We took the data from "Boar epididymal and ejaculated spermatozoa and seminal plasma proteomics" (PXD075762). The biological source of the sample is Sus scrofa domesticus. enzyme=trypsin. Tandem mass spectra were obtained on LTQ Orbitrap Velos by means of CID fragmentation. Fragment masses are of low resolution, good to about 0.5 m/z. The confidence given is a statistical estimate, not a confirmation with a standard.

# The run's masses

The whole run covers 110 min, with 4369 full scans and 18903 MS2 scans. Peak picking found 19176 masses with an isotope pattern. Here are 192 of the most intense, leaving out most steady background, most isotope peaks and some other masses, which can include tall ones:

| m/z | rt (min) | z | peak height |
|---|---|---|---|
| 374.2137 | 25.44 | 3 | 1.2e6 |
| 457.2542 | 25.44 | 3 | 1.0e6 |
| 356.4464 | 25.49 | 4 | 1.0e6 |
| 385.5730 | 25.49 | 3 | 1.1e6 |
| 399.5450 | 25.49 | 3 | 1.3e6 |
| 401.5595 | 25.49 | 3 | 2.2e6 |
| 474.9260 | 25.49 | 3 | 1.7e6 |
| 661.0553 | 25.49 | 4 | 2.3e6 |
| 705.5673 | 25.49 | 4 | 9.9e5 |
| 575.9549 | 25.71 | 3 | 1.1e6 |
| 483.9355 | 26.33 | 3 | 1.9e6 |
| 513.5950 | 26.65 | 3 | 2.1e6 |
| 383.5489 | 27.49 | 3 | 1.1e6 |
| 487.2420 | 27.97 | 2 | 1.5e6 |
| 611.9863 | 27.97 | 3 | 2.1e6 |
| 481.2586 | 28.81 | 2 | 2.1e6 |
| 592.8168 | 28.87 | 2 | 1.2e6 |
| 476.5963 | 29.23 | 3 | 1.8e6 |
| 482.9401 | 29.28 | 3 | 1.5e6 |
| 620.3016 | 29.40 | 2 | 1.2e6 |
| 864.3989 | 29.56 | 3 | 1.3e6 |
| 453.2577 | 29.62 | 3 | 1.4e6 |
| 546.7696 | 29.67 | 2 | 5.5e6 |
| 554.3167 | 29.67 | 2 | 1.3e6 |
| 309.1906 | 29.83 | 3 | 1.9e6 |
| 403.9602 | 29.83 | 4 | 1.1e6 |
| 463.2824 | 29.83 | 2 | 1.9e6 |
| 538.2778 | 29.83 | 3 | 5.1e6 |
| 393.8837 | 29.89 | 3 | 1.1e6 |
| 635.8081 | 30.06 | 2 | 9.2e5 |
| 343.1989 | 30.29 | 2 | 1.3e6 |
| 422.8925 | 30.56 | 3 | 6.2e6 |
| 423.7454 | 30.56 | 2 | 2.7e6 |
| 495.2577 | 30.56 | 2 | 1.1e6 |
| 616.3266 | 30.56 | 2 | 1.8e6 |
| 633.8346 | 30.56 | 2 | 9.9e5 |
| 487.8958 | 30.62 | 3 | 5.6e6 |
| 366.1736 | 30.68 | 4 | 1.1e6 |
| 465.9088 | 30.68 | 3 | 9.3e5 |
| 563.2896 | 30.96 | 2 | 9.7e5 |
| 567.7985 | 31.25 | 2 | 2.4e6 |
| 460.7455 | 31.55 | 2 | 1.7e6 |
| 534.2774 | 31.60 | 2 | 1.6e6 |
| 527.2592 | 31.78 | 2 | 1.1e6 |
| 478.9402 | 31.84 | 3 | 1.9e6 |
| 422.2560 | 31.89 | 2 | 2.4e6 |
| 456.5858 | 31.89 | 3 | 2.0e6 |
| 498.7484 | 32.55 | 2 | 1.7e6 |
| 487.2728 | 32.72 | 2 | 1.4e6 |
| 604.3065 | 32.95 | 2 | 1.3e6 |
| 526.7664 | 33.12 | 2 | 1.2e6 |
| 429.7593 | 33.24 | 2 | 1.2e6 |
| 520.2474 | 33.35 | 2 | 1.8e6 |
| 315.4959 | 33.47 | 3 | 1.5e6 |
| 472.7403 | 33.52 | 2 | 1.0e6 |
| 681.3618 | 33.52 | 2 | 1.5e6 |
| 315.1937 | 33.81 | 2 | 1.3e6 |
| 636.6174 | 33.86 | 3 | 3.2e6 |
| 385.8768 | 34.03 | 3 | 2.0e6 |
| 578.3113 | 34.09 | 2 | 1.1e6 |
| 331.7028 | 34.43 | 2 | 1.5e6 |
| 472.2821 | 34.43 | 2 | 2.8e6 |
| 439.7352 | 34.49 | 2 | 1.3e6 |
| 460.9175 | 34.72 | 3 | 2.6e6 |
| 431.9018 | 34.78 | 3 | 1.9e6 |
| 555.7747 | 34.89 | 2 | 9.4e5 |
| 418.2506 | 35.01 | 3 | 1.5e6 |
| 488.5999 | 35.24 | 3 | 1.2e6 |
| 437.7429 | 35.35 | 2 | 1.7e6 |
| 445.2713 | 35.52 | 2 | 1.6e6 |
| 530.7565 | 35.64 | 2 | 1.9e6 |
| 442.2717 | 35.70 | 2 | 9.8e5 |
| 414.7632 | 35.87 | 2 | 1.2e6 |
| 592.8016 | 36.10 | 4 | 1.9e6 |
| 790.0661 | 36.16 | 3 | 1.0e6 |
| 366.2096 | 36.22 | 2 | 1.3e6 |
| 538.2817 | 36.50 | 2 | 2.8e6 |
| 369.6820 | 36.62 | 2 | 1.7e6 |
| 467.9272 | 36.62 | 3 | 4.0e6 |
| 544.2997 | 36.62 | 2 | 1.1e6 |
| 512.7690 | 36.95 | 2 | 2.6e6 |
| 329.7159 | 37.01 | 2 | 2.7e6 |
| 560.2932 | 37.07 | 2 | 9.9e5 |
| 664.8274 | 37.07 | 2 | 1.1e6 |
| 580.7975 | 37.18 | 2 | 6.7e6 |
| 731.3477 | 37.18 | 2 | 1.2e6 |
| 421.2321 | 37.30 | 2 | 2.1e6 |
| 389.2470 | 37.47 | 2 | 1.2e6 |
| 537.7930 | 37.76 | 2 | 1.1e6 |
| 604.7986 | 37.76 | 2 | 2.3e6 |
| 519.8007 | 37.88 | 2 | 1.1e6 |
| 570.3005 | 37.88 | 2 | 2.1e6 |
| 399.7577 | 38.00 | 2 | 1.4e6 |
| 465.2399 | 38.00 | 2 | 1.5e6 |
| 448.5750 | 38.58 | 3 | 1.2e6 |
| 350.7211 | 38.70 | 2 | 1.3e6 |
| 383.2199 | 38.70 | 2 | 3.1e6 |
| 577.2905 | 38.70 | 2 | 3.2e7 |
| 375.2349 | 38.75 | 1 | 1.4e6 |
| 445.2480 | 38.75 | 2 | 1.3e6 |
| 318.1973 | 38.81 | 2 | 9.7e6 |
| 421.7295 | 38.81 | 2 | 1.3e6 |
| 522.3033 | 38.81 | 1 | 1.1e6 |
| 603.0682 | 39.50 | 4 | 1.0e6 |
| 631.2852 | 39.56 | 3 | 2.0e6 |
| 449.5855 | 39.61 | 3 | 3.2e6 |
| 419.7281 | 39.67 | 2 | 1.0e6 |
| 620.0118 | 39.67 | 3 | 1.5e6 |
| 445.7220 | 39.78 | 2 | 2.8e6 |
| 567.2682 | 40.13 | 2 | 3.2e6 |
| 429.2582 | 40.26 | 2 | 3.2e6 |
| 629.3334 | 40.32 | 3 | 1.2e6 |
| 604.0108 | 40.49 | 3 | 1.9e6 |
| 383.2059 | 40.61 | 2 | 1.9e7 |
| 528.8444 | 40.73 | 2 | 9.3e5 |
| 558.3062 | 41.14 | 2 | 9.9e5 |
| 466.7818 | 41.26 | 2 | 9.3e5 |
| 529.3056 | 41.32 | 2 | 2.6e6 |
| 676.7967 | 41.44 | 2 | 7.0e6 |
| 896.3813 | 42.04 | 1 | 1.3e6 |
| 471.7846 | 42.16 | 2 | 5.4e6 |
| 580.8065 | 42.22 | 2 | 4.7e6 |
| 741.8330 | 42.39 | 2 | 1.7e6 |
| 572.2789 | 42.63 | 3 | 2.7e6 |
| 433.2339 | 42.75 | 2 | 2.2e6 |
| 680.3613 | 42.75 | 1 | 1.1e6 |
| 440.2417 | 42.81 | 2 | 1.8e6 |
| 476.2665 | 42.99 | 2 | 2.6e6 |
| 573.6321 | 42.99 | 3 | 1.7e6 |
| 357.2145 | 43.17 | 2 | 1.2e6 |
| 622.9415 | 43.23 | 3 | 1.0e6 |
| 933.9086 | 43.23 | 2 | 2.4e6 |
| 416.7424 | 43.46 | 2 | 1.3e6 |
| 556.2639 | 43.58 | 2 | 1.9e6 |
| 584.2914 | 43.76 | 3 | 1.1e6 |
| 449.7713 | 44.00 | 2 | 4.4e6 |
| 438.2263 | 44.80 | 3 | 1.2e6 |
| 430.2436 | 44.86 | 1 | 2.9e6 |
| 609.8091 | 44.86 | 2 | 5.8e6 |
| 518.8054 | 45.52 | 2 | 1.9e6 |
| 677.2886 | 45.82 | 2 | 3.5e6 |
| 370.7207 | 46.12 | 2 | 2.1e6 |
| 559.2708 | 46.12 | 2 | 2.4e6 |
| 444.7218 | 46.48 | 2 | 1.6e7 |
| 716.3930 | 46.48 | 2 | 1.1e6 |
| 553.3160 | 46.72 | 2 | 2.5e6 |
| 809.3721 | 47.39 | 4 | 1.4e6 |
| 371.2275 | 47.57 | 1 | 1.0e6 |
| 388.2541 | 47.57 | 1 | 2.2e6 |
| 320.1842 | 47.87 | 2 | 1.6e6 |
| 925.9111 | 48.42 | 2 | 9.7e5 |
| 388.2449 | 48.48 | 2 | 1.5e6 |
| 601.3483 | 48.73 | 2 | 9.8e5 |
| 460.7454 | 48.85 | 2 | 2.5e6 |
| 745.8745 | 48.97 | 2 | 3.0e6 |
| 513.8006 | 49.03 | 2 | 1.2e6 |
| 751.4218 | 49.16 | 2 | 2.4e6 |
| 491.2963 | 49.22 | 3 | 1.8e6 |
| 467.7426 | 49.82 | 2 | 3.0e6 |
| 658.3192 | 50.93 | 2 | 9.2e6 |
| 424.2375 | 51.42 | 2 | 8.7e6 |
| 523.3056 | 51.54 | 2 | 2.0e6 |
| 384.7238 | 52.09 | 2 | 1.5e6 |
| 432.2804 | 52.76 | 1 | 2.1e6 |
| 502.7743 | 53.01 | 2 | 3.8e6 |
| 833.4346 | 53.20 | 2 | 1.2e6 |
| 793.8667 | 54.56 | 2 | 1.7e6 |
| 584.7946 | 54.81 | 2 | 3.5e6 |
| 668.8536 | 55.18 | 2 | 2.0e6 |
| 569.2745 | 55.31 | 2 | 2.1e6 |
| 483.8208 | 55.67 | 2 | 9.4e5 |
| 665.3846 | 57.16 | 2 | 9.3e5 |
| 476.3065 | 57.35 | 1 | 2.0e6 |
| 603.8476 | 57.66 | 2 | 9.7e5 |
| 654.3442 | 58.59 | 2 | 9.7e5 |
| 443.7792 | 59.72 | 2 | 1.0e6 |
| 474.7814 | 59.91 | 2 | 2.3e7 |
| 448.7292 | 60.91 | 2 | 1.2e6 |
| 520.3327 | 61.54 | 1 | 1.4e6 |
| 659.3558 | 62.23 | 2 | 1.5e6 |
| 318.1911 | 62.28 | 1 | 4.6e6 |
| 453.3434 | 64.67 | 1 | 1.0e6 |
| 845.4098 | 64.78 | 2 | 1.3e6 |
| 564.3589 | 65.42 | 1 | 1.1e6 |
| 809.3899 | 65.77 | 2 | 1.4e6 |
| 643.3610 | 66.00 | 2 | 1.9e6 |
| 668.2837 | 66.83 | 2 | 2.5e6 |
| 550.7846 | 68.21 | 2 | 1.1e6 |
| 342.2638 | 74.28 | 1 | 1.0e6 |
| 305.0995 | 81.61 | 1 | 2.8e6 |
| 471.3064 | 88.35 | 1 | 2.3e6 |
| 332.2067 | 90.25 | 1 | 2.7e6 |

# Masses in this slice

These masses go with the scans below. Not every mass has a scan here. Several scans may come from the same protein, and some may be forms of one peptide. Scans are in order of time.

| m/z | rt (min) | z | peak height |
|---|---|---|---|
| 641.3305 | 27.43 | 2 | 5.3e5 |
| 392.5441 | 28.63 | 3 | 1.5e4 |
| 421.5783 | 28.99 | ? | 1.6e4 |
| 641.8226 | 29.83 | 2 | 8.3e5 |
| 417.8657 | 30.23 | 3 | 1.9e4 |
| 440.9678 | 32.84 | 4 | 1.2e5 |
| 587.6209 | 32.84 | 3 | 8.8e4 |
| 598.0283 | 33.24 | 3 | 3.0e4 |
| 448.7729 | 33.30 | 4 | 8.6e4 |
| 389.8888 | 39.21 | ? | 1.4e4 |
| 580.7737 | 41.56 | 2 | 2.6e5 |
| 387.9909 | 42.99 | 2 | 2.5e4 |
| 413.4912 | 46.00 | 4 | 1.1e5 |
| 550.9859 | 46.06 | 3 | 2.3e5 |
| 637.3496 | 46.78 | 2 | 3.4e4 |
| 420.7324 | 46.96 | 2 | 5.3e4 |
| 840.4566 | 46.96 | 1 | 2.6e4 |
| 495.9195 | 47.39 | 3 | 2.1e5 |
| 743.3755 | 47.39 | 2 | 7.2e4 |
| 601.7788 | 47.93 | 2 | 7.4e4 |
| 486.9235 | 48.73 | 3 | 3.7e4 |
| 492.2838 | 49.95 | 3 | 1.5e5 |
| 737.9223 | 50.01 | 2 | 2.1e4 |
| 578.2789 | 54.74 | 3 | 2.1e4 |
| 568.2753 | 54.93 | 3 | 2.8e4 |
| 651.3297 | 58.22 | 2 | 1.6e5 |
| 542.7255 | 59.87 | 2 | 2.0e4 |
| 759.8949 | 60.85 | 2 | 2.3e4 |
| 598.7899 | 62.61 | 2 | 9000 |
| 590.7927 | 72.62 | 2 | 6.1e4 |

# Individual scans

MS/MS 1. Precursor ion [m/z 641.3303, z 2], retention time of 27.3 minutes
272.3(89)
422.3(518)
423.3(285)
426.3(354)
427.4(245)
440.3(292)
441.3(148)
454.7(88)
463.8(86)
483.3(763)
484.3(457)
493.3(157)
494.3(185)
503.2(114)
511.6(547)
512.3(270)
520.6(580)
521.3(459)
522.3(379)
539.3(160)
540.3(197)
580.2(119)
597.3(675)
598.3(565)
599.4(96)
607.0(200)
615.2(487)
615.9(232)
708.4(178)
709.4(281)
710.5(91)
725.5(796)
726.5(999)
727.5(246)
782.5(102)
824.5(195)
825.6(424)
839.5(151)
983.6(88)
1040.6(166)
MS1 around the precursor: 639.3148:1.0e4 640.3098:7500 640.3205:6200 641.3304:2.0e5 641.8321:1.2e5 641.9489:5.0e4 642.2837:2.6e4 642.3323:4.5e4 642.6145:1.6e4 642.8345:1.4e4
First choice: ELGGTVQNGPGPR, probability 99%
Source protein: Epididymis-specific alpha-mannosidase (MAN2B2, Q28949)
Fragment assignments:
y2 or a3: 272.3
y4: 426.3
b5-H2O: 440.3
y5: 483.3
y11(2+): 520.6
b6-H2O: 539.3
y6: 597.3
y7-NH3: 708.4
y7: 725.5
b8-NH3: 782.5
y8: 824.5
b9-NH3: 839.5

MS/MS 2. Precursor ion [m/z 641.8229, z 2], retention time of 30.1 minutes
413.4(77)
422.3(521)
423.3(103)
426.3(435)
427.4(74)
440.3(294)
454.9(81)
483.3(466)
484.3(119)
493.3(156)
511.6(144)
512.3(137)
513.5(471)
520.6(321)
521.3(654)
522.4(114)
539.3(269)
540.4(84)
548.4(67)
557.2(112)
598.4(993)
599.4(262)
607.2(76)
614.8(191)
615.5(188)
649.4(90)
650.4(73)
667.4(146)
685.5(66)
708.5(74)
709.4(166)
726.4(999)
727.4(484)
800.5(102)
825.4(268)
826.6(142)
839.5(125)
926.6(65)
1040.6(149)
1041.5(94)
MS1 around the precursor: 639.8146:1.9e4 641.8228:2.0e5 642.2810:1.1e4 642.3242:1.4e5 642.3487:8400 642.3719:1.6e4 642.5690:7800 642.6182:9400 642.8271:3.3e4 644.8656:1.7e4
Compared with scan 1, the neutral mass is about 0.99 Da heavier. Recurring here: that scan's y4, y5 and y11(2+).
First choice: ELGGTVQN[+0.9840]GPGPR, probability 99%
Source protein: Epididymis-specific alpha-mannosidase (MAN2B2, Q28949)
Fragment assignments:
y8(2+): 413.4
y4: 426.3
y4 M+1: 427.4
b5-H2O: 440.3
y9-H2O(2+): 454.9
y5: 483.3
y5 M+1: 484.3
y11(2+): 520.6
b6-H2O: 539.3
b6-H2O M+1: 540.4
y6: 598.4
y6 M+1: 599.4
b7-H2O: 667.4
b7: 685.5
y7-H2O: 708.5
y7-NH3: 709.4
y7: 726.4
y7 M+1: 727.4
b8: 800.5
y8: 825.4
y8 M+1: 826.6
b9-H2O: 839.5
y11: 1040.6
y11 M+1: 1041.5

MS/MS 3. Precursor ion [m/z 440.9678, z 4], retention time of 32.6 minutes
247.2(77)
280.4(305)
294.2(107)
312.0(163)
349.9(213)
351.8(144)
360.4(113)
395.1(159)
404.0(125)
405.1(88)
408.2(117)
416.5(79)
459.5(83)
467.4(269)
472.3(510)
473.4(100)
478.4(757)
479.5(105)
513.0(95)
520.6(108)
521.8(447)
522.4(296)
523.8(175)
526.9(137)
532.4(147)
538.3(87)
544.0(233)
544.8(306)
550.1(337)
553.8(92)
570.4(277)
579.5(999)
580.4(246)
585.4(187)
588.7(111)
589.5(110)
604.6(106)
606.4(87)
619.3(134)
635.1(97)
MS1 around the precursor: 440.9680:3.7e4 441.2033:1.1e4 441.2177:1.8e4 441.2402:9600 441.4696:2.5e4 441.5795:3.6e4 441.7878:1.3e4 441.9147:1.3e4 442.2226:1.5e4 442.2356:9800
First choice: LAHGPQDSAGELLC[+57.0215]HR, probability 99%
Source protein: Epididymis-specific alpha-mannosidase (MAN2B2, Q28949)
Fragment assignments:
a3 or y2-H2O: 294.2
y2: 312.0
b7(2+): 360.4
b8(2+): 404.0
y3: 472.3
y3 M+1: 473.4
y8(2+): 478.4
y9(2+): 521.8
b11(2+): 532.4
y15(3+): 550.1
y10(2+): 579.5
y4: 585.4

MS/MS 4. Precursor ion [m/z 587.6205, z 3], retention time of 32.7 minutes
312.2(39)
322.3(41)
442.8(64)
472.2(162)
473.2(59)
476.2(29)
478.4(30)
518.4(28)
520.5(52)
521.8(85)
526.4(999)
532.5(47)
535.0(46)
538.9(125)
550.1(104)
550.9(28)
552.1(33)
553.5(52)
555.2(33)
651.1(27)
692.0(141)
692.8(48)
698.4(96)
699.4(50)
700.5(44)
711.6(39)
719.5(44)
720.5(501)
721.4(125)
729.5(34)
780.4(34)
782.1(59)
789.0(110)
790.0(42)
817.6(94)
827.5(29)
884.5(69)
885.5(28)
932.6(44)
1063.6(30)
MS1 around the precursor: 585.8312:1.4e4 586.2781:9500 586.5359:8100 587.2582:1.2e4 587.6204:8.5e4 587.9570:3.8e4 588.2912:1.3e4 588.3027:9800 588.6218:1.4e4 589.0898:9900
The same neutral mass as scan 3, at another charge and at about the same time. Shared peaks include that scan's b11(2+), y2, y3, y8(2+), y9(2+) and y15(3+).
First choice: LAHGPQDSAGELLC[+57.0215]HR, probability 99%
Source protein: Epididymis-specific alpha-mannosidase (MAN2B2, Q28949)
Fragment assignments:
y2: 312.2
b3: 322.3
y7(2+): 442.8
y3: 472.2
y3 M+1: 473.2
b5: 476.2
y8(2+): 478.4
y9(2+): 521.8
y14(3+): 526.4
b11(2+): 532.5
y15(3+): 550.1
y12(2+): 692.0
y5: 698.4
y5 M+1: 699.4
b7: 719.5
y13(2+): 720.5
y14(2+): 789.0
y6: 827.5
y7: 884.5
y7 M+1: 885.5
b11: 1063.6

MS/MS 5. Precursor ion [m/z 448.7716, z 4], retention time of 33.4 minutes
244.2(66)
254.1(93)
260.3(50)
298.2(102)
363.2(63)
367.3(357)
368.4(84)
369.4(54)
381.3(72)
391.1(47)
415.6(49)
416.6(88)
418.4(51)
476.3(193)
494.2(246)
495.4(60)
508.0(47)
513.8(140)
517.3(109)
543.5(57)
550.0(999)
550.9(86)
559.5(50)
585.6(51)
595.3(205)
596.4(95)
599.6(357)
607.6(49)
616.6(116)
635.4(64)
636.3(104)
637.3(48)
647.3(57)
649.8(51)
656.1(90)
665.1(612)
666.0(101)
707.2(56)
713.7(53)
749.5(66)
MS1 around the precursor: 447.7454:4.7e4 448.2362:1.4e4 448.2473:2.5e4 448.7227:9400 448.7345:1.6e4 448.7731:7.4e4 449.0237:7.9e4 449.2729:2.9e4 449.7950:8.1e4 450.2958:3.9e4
First choice: RPLPPLRGPNVTIHPK, probability 99%
Source protein: Epididymis-specific alpha-mannosidase (MAN2B2, Q28949)
Fragment assignments:
y2: 244.2
b2: 254.1
y5(2+): 298.2
y3-H2O: 363.2
b3: 367.3
b3 M+1: 368.4
y3: 381.3
y13(3+) or y4-H2O: 476.3
y4: 494.2
y4 M+1: 495.4
y14(3+): 513.8
b14(3+): 517.3
b10(2+): 550.0
y5: 595.3
y5 M+1: 596.4
b11(2+): 599.6
y11(2+): 616.6
b12(2+): 649.8
y12-H2O(2+): 656.1
y12(2+): 665.1
y13(2+): 713.7

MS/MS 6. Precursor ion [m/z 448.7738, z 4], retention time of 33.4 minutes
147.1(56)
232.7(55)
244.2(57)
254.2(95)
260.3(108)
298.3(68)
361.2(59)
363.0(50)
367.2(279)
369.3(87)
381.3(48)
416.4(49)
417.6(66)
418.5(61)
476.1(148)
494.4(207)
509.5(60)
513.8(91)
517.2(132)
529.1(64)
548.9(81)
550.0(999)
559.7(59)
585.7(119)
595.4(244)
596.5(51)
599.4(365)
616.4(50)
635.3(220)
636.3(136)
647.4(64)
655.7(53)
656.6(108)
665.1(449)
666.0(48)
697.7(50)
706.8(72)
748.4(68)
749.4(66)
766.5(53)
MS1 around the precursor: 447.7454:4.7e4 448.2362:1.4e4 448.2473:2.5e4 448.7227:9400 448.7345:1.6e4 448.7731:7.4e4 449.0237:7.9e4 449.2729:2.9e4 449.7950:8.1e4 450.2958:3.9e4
The same precursor as scan 5 and at about the same time. The peaks in common include scan 5's y2, y3, y4, y5, y5(2+), y11(2+), y12(2+) and y14(3+).
First choice: RPLPPLRGPNVTIHPK, probability 99%
Source protein: Epididymis-specific alpha-mannosidase (MAN2B2, Q28949)
Fragment assignments:
y1: 147.1
b4(2+): 232.7
y2: 244.2
b2: 254.2
y5(2+): 298.3
b3: 367.2
y3: 381.3
y13(3+): 476.1
y4: 494.4
y14(3+): 513.8
b14(3+): 517.2
b10(2+): 550.0
y5: 595.4
y5 M+1: 596.5
b11(2+): 599.4
y11(2+): 616.4
y12(2+): 665.1

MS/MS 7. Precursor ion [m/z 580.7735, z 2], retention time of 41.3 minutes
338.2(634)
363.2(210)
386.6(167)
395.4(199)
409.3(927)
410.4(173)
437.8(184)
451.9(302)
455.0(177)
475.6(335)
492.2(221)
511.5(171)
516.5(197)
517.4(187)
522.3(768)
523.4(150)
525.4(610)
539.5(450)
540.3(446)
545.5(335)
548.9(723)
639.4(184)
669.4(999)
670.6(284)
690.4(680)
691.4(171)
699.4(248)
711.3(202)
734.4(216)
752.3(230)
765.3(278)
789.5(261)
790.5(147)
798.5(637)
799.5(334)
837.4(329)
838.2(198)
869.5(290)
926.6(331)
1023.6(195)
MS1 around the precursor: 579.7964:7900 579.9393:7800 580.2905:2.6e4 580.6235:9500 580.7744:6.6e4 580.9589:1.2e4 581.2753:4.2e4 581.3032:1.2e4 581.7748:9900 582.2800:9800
First choice: M[+15.9949]SQEFLAYR, probability 99%
Source protein: Epididymis-specific alpha-mannosidase (MAN2B2, Q28949)
Fragment assignments:
y2: 338.2
b3: 363.2
y3: 409.3
y3 M+1: 410.4
y7-H2O(2+): 455.0
b4: 492.2
y4: 522.3
y4 M+1: 523.4
b5: 639.4
y5: 669.4
b6-H2O: 734.4
b6: 752.3
y6: 798.5
y6 M+1: 799.5
y7: 926.6

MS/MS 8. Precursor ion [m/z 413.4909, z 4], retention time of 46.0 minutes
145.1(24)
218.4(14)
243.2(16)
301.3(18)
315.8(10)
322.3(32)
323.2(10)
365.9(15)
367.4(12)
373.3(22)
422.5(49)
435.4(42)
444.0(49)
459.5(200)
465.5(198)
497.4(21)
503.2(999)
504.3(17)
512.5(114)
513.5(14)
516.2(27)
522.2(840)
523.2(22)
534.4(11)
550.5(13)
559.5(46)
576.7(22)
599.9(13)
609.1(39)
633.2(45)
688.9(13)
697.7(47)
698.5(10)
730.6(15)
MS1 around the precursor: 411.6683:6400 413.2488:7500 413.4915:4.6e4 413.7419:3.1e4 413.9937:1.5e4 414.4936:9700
First choice: SGLELQHRPVVLFR, probability 99%
Source protein: Epididymis-specific alpha-mannosidase (MAN2B2, Q28949)
Fragment assignments:
b2: 145.1
y2: 322.3
y10(3+): 422.5
y3: 435.4
y11-H2O(3+): 459.5
y11(3+): 465.5
y12(3+): 503.2
y8(2+): 512.5
y13(3+): 522.2
b10(2+): 559.5
b11(2+): 609.1
y10(2+): 633.2
y11(2+): 697.7

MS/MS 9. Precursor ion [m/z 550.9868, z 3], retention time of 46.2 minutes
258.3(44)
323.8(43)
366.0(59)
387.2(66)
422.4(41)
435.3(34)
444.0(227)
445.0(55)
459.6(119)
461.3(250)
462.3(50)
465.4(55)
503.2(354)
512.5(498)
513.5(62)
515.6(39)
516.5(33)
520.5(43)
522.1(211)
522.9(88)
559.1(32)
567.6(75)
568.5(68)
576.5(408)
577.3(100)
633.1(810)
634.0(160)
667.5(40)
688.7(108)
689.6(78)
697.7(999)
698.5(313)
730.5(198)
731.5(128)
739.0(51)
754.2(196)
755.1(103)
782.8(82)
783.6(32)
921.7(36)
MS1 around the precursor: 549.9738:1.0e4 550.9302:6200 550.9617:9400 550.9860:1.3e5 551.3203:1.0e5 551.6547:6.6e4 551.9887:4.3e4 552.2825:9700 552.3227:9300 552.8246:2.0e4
The same neutral mass as scan 8, at another charge and at about the same time. Recurring here: that scan's y3, y8(2+), y10(2+), y11(2+), y11(3+), y12(3+) and y13(3+).
First choice: SGLELQHRPVVLFR, probability 99%
Source protein: Epididymis-specific alpha-mannosidase (MAN2B2, Q28949)
Fragment assignments:
b3: 258.3
y6(2+): 366.0
b4: 387.2
y3: 435.3
y7(2+): 444.0
b8(2+): 461.3
y11(3+): 465.4
y12(3+): 503.2
y8(2+): 512.5
y13(3+): 522.1
y9(2+): 576.5
y10(2+): 633.1
y11-H2O(2+) or y11-NH3(2+): 688.7
y11(2+): 697.7
y6: 730.5
b13(2+): 739.0
y12(2+): 754.2
y13(2+): 782.8
b8: 921.7

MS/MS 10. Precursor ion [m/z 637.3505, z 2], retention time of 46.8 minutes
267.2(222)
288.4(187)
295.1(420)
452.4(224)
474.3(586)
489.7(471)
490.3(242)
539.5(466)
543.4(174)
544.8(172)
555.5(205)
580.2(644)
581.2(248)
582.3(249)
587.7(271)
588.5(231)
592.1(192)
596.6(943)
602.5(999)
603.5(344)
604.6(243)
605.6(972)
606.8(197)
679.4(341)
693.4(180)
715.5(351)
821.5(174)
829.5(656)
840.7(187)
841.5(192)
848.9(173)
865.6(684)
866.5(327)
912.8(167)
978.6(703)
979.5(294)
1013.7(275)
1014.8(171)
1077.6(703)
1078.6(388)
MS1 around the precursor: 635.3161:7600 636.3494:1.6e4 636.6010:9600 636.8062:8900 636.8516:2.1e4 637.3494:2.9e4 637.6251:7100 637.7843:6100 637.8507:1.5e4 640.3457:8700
First choice: PVTM[+15.9949]NLQSVLR, probability 99%
Source protein: a variant or close relative of Epididymis-specific alpha-mannosidase (MAN2B2, Q28949)
Fragment assignments:
y2: 288.4
y4: 474.3
y9(2+): 539.5
y5: 602.5
y5 M+1: 603.5
y6: 715.5
y7: 829.5
y9: 1077.6
y9 M+1: 1078.6

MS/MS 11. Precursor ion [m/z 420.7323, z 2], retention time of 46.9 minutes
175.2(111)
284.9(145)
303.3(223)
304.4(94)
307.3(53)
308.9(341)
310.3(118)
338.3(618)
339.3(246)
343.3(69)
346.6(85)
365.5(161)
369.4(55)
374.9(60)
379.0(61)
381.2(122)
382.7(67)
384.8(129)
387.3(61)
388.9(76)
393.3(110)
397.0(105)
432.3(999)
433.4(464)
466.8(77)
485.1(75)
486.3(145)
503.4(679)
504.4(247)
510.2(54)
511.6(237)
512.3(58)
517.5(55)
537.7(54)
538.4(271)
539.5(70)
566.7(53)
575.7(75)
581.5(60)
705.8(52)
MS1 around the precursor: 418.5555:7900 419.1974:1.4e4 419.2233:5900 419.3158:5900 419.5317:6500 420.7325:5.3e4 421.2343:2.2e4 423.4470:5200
First choice: [-17.0265]-QLLAEQR, probability 99%
Source protein: Epididymis-specific alpha-mannosidase (MAN2B2, Q28949)
Fragment assignments:
y1: 175.2
y2: 303.3
y5(2+): 308.9
a3: 310.3
b3: 338.3
y6(2+): 365.5
y3: 432.3
y4-NH3: 486.3
y4: 503.4
y4 M+1: 504.4
b5: 538.4
b5 M+1: 539.5

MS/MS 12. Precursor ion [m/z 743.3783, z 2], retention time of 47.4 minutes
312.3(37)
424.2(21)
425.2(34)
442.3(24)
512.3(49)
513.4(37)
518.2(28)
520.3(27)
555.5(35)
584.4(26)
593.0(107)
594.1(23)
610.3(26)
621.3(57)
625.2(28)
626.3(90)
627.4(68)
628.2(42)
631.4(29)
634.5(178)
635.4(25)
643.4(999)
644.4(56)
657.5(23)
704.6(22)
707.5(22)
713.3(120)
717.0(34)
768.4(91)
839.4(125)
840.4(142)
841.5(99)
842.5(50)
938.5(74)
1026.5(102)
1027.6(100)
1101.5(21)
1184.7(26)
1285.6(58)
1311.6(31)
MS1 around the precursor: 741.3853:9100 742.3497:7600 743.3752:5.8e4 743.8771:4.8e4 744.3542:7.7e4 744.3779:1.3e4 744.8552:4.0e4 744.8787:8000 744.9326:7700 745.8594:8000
First choice: SLTGTWDVNSLHR, probability 99%
Source protein: Epididymis-specific alpha-mannosidase (MAN2B2, Q28949)
Fragment assignments:
y2: 312.3
y3: 425.2
b5-H2O: 442.3
y4: 512.3
y10(2+): 593.0
y5: 626.3
y11-H2O(2+): 634.5
y11(2+): 643.4
y6-H2O: 707.5
y7: 840.4
y7 M+1: 841.5
y8: 1026.5
y10: 1184.7
y11: 1285.6
b12: 1311.6

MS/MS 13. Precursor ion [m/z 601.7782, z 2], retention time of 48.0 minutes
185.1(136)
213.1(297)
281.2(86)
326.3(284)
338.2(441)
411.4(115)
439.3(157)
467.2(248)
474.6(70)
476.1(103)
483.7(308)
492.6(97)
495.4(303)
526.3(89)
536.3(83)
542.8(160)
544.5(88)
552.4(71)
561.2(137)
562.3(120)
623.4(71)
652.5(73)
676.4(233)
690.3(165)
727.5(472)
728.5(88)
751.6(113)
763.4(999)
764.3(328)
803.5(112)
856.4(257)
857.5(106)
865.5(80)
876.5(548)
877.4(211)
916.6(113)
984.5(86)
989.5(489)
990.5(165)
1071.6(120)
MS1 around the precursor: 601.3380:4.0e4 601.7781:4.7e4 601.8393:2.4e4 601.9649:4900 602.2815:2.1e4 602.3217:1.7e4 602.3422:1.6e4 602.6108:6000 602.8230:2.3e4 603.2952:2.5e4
First choice: MSQEFLEYR, probability 99%
Source protein: a variant or close relative of Epididymis-specific alpha-mannosidase (MAN2B2, Q28949)
Fragment assignments:
y2: 338.2
y3: 467.2
b4: 476.1
y7-H2O(2+): 483.7
y8(2+): 536.3
b5: 623.4
y5: 727.5
y5 M+1: 728.5
y6: 856.4
y6 M+1: 857.5
b7: 865.5
y7: 984.5
y8: 1071.6

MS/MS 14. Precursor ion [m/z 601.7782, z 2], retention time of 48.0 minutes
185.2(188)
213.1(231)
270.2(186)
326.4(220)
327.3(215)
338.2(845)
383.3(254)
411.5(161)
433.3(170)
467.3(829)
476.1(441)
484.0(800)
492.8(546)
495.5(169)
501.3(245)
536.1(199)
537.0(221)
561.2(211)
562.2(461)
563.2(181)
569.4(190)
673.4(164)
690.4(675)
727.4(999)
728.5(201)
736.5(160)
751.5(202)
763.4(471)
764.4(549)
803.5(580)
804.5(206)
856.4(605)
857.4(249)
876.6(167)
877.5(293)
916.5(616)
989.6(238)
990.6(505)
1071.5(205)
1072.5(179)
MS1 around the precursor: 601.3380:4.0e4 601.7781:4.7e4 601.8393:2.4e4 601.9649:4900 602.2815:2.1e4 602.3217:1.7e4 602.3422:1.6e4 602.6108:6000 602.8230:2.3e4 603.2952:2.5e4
Same precursor as scan 13 and at about the same time. Recurring here: scan 13's b4, y2, y3, y5, y6 and y8.
First choice: MSQEFLEYR, probability 99%
Source protein: a variant or close relative of Epididymis-specific alpha-mannosidase (MAN2B2, Q28949)
Fragment assignments:
y2: 338.2
y3: 467.3
b4: 476.1
y7(2+): 492.8
y5: 727.4
y5 M+1: 728.5
b6: 736.5
y6: 856.4
y6 M+1: 857.4
y8: 1071.5

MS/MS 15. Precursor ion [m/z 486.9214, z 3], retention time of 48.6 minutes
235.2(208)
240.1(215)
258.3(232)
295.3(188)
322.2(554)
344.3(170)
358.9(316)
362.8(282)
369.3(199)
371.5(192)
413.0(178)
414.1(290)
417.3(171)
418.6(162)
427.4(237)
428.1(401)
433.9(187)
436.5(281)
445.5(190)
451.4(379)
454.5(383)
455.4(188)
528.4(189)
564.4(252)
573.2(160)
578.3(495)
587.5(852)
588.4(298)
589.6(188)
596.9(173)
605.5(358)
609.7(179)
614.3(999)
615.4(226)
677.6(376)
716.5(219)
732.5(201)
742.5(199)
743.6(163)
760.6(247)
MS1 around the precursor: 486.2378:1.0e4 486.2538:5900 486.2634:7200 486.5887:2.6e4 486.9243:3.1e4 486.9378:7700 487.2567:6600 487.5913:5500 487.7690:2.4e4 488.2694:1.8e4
First choice: RFIAVEQEYFR at M+1, probability 90%
Source protein: Epididymis-specific alpha-mannosidase (MAN2B2, Q28949)
Fragment assignments:
y2: 322.2
b6(2+): 358.9
b3: 417.3
y6(2+): 436.5
b5: 587.5
b5 M+1: 588.4
y4: 614.3
y4 M+1: 615.4
b6: 716.5
y5: 742.5

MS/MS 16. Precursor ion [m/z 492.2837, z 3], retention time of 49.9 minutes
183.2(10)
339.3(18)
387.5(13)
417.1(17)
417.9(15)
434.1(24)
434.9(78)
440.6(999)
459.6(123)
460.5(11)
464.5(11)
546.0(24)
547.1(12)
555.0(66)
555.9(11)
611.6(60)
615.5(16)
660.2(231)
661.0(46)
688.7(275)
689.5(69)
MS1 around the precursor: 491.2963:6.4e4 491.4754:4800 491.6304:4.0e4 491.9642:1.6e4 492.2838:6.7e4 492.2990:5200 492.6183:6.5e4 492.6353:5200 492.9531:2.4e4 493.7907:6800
First choice: VGPLELNHEVVLR, probability 99%
Source protein: Epididymis-specific alpha-mannosidase (MAN2B2, Q28949)
Fragment assignments:
y7(2+): 434.1
y11(3+): 440.6
y12(3+): 459.6
y9-H2O(2+): 546.0
y9(2+): 555.0
y10(2+): 611.6
y11(2+): 660.2
y12(2+): 688.7

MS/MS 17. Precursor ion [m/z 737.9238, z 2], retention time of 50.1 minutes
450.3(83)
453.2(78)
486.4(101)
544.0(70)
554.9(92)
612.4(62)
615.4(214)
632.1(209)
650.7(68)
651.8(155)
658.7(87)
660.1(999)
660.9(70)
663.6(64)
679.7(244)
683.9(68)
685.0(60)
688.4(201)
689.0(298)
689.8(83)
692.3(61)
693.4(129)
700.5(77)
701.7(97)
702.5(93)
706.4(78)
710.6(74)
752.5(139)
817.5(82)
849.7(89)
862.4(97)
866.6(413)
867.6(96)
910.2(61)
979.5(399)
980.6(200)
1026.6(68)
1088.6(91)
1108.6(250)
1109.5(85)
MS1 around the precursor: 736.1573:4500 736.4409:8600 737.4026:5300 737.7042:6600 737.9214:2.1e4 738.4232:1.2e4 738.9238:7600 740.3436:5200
Same neutral mass as scan 16, in a different charge state and at about the same time. Recurring here: that scan's y9(2+), y11(2+) and y12(2+).
First choice: VGPLELNHEVVLR, probability 99%
Source protein: Epididymis-specific alpha-mannosidase (MAN2B2, Q28949)
Fragment assignments:
y4: 486.4
y9(2+): 554.9
y5: 615.4
y11(2+): 660.1
y12(2+): 688.4
b7-NH3: 706.4
y6: 752.5
y7: 866.6
y7 M+1: 867.6
y8: 979.5
y8 M+1: 980.6
b10: 1088.6
y9: 1108.6
y9 M+1: 1109.5

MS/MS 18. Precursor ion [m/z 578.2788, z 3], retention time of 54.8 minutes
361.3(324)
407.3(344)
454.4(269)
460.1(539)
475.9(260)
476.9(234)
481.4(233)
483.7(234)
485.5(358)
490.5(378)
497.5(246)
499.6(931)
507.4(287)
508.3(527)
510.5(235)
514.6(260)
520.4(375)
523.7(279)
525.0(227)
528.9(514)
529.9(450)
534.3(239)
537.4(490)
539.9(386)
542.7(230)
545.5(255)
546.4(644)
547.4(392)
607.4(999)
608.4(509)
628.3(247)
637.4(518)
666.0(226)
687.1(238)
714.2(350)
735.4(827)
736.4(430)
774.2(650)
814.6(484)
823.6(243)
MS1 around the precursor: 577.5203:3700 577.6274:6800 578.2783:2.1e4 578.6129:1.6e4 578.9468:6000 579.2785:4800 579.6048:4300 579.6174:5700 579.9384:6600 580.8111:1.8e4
First choice: DAM[+15.9949]QHTQGLQFVWR, probability 90%
Source protein: a variant or close relative of Epididymis-specific alpha-mannosidase (MAN2B2, Q28949)
Fragment assignments:
y2: 361.3
y3: 460.1
b9(2+): 499.6
y4: 607.4
y4 M+1: 608.4
b11(2+): 637.4
b12(2+): 687.1
y5: 735.4
y5 M+1: 736.4
y12(2+): 774.2

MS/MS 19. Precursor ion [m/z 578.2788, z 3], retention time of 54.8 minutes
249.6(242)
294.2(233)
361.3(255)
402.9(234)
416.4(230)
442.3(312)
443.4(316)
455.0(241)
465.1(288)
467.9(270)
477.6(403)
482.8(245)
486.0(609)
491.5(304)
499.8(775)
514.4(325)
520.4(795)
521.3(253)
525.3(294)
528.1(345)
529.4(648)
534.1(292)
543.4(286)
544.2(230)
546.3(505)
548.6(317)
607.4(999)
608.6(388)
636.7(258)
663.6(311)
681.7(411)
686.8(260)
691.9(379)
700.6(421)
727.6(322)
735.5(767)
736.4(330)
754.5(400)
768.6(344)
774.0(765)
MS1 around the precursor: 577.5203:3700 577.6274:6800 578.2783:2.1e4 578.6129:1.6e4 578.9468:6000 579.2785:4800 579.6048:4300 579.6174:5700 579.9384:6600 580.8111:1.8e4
Same precursor as scan 18 and at about the same time. Shared peaks include scan 18's b9(2+), b12(2+), y2, y4, y5 and y12(2+).
First choice: DAM[+15.9949]QHTQGLQFVWR, probability 99%
Source protein: a variant or close relative of Epididymis-specific alpha-mannosidase (MAN2B2, Q28949)
Fragment assignments:
y2: 361.3
y3-H2O: 442.3
b8(2+): 443.4
b9(2+): 499.8
y4: 607.4
y4 M+1: 608.6
y10(2+): 636.7
b12(2+): 686.8
y11(2+): 700.6
y5: 735.5
y5 M+1: 736.4
y12(2+): 774.0

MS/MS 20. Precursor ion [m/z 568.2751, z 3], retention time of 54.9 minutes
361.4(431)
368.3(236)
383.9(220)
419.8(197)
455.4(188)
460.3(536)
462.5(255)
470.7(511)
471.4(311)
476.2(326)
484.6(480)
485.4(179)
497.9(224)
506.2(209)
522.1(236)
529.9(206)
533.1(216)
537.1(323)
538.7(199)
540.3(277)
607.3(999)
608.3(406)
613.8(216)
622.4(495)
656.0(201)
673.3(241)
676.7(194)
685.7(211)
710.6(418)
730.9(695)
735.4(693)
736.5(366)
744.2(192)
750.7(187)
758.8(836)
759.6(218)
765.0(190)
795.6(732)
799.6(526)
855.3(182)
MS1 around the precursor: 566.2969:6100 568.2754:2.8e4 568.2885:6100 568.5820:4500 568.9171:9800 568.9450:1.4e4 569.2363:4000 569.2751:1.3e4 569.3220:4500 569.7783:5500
First choice: DAM[+15.9949]QHAQGLQFVWR, probability 99%
Source protein: a variant or close relative of Epididymis-specific alpha-mannosidase (MAN2B2, Q28949)
Fragment assignments:
y2: 361.4
y5(2+): 368.3
y3: 460.3
b9(2+): 484.6
y4: 607.3
y4 M+1: 608.3
b11(2+): 622.4
y11(2+): 685.7
y5: 735.4
y5 M+1: 736.5
y12(2+): 758.8
b13(2+): 765.0
b8: 855.3

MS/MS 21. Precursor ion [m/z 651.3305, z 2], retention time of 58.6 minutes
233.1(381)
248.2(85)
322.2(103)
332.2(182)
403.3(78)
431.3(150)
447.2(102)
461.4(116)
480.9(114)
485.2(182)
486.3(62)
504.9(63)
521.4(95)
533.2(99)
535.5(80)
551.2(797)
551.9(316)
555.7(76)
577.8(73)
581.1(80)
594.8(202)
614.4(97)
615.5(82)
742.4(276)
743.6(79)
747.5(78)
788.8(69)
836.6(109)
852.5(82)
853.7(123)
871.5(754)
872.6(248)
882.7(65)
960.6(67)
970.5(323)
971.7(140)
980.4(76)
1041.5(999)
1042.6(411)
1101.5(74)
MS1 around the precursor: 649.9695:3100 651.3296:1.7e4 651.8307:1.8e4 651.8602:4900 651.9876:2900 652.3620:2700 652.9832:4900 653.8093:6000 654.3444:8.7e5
First choice: FIAVEQEYFR, probability 99%
Source protein: Epididymis-specific alpha-mannosidase (MAN2B2, Q28949)
Fragment assignments:
a2: 233.1
y2: 322.2
b3: 332.2
a4: 403.3
b4: 431.3
y3: 485.2
y3 M+1: 486.3
y8(2+): 521.4
y9(2+): 577.8
y4: 614.4
y5: 742.4
y6: 871.5
y6 M+1: 872.6
y7: 970.5
y7 M+1: 971.7
b8: 980.4
y8: 1041.5
y8 M+1: 1042.6

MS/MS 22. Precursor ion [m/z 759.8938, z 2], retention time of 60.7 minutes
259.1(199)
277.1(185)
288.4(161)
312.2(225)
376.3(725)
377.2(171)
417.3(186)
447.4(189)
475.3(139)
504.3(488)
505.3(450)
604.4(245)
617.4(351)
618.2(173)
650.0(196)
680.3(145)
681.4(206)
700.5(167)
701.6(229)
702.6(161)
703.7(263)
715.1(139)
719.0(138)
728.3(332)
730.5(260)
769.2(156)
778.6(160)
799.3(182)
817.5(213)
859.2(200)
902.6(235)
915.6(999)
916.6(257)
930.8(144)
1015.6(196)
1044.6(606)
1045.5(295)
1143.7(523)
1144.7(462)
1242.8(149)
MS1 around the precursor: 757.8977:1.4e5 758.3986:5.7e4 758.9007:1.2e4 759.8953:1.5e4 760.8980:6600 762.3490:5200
First choice: M[+15.9949]EVVEGQLLSEIR, probability 99%
Source protein: Epididymis-specific alpha-mannosidase (MAN2B2, Q28949)
Fragment assignments:
b2-H2O: 259.1
b2: 277.1
y2: 288.4
b3: 376.3
b3 M+1: 377.2
y3: 417.3
a4: 447.4
b4: 475.3
y4: 504.3
b5: 604.4
y5: 617.4
y5 M+1: 618.2
y6: 730.5
b8: 902.6
y8: 915.6
y8 M+1: 916.6
b9: 1015.6
y9: 1044.6
y9 M+1: 1045.5
y10: 1143.7
y10 M+1: 1144.7
y11: 1242.8

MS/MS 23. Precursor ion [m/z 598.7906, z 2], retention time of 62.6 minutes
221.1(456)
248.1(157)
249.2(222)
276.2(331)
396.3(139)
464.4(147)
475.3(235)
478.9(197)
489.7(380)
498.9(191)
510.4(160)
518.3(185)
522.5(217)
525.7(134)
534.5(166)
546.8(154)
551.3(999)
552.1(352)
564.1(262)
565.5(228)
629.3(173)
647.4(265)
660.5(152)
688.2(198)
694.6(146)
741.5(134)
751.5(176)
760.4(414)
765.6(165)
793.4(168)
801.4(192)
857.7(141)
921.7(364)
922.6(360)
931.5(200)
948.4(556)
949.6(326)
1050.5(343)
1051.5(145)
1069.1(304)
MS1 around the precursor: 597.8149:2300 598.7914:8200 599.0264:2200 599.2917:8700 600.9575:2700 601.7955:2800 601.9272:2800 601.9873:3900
First choice: TFFIHFQEQ, probability 99%
Source protein: Epididymis-specific alpha-mannosidase (MAN2B2, Q28949)
Fragment assignments:
a2: 221.1
b2: 249.2
y2: 276.2
b3: 396.3
y4: 551.3
b6: 793.4
y6: 801.4
y7-NH3: 931.5
y7: 948.4
y7 M+1: 949.6
b8: 1050.5
b8 M+1: 1051.5

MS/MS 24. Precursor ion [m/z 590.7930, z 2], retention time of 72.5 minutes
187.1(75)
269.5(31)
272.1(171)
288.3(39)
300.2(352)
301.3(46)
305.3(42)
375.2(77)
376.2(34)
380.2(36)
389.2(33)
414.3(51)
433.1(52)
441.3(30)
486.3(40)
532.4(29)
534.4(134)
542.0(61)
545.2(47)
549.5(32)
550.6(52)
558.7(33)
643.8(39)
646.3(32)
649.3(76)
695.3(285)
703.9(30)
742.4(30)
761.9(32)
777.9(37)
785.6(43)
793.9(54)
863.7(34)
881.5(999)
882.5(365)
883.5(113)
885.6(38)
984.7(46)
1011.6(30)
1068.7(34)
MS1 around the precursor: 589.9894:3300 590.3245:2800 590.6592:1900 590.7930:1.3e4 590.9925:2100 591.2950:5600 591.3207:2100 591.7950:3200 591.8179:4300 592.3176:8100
First choice: LWWDGFASAK, probability 99%
Source protein: Epididymis-specific alpha-mannosidase (MAN2B2, Q28949)
Fragment assignments:
a2: 272.1
y3-NH3: 288.3
b2: 300.2
y3: 305.3
y8(2+): 441.3
b3: 486.3
y9(2+): 534.4
y7: 695.3
y8: 881.5
y8 M+1: 882.5

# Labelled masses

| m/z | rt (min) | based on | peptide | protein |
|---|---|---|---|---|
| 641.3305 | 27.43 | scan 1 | ELGGTVQNGPGPR | MAN2B2 |
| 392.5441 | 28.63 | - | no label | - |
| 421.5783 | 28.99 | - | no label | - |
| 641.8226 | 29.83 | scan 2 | ELGGTVQN[+0.9840]GPGPR | MAN2B2 |
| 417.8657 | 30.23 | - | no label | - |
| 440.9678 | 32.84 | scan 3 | LAHGPQDSAGELLC[+57.0215]HR | MAN2B2 |
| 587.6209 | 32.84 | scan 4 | LAHGPQDSAGELLC[+57.0215]HR | MAN2B2 |
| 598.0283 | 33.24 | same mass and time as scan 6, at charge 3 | RPLPPLRGPNVTIHPK | MAN2B2 |
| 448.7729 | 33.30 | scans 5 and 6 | RPLPPLRGPNVTIHPK | MAN2B2 |
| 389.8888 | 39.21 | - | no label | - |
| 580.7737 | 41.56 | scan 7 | M[+15.9949]SQEFLAYR | MAN2B2 |
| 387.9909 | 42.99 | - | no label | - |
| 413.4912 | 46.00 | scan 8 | SGLELQHRPVVLFR | MAN2B2 |
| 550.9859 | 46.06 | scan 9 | SGLELQHRPVVLFR | MAN2B2 |
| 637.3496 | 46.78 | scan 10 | PVTM[+15.9949]NLQSVLR | a variant or close relative of MAN2B2 |
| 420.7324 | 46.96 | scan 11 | [-17.0265]-QLLAEQR | MAN2B2 |
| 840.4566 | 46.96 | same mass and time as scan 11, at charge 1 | [-17.0265]-QLLAEQR | MAN2B2 |
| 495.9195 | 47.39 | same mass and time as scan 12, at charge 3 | SLTGTWDVNSLHR | MAN2B2 |
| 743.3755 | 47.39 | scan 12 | SLTGTWDVNSLHR | MAN2B2 |
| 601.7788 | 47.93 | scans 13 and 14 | MSQEFLEYR | a variant or close relative of MAN2B2 |
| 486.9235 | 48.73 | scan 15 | RFIAVEQEYFR at M+1 | MAN2B2 |
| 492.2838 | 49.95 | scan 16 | VGPLELNHEVVLR | MAN2B2 |
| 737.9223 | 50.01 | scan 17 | VGPLELNHEVVLR | MAN2B2 |
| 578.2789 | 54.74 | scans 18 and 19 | DAM[+15.9949]QHTQGLQFVWR | a variant or close relative of MAN2B2 |
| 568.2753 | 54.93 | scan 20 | DAM[+15.9949]QHAQGLQFVWR | a variant or close relative of MAN2B2 |
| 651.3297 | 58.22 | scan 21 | FIAVEQEYFR | MAN2B2 |
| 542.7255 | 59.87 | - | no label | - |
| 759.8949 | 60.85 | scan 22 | M[+15.9949]EVVEGQLLSEIR | MAN2B2 |
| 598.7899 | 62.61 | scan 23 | TFFIHFQEQ | MAN2B2 |
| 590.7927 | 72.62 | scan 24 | LWWDGFASAK | MAN2B2 |

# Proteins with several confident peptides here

- Scans 1, 2, 3, 4, 5, 6, 7, 8, 9, 10, 11, 12, 13, 14, 15, 16, 17, 18, 19, 20, 21, 22, 23 and 24: 17 peptides of Epididymis-specific alpha-mannosidase (MAN2B2, Q28949) or of its close relatives.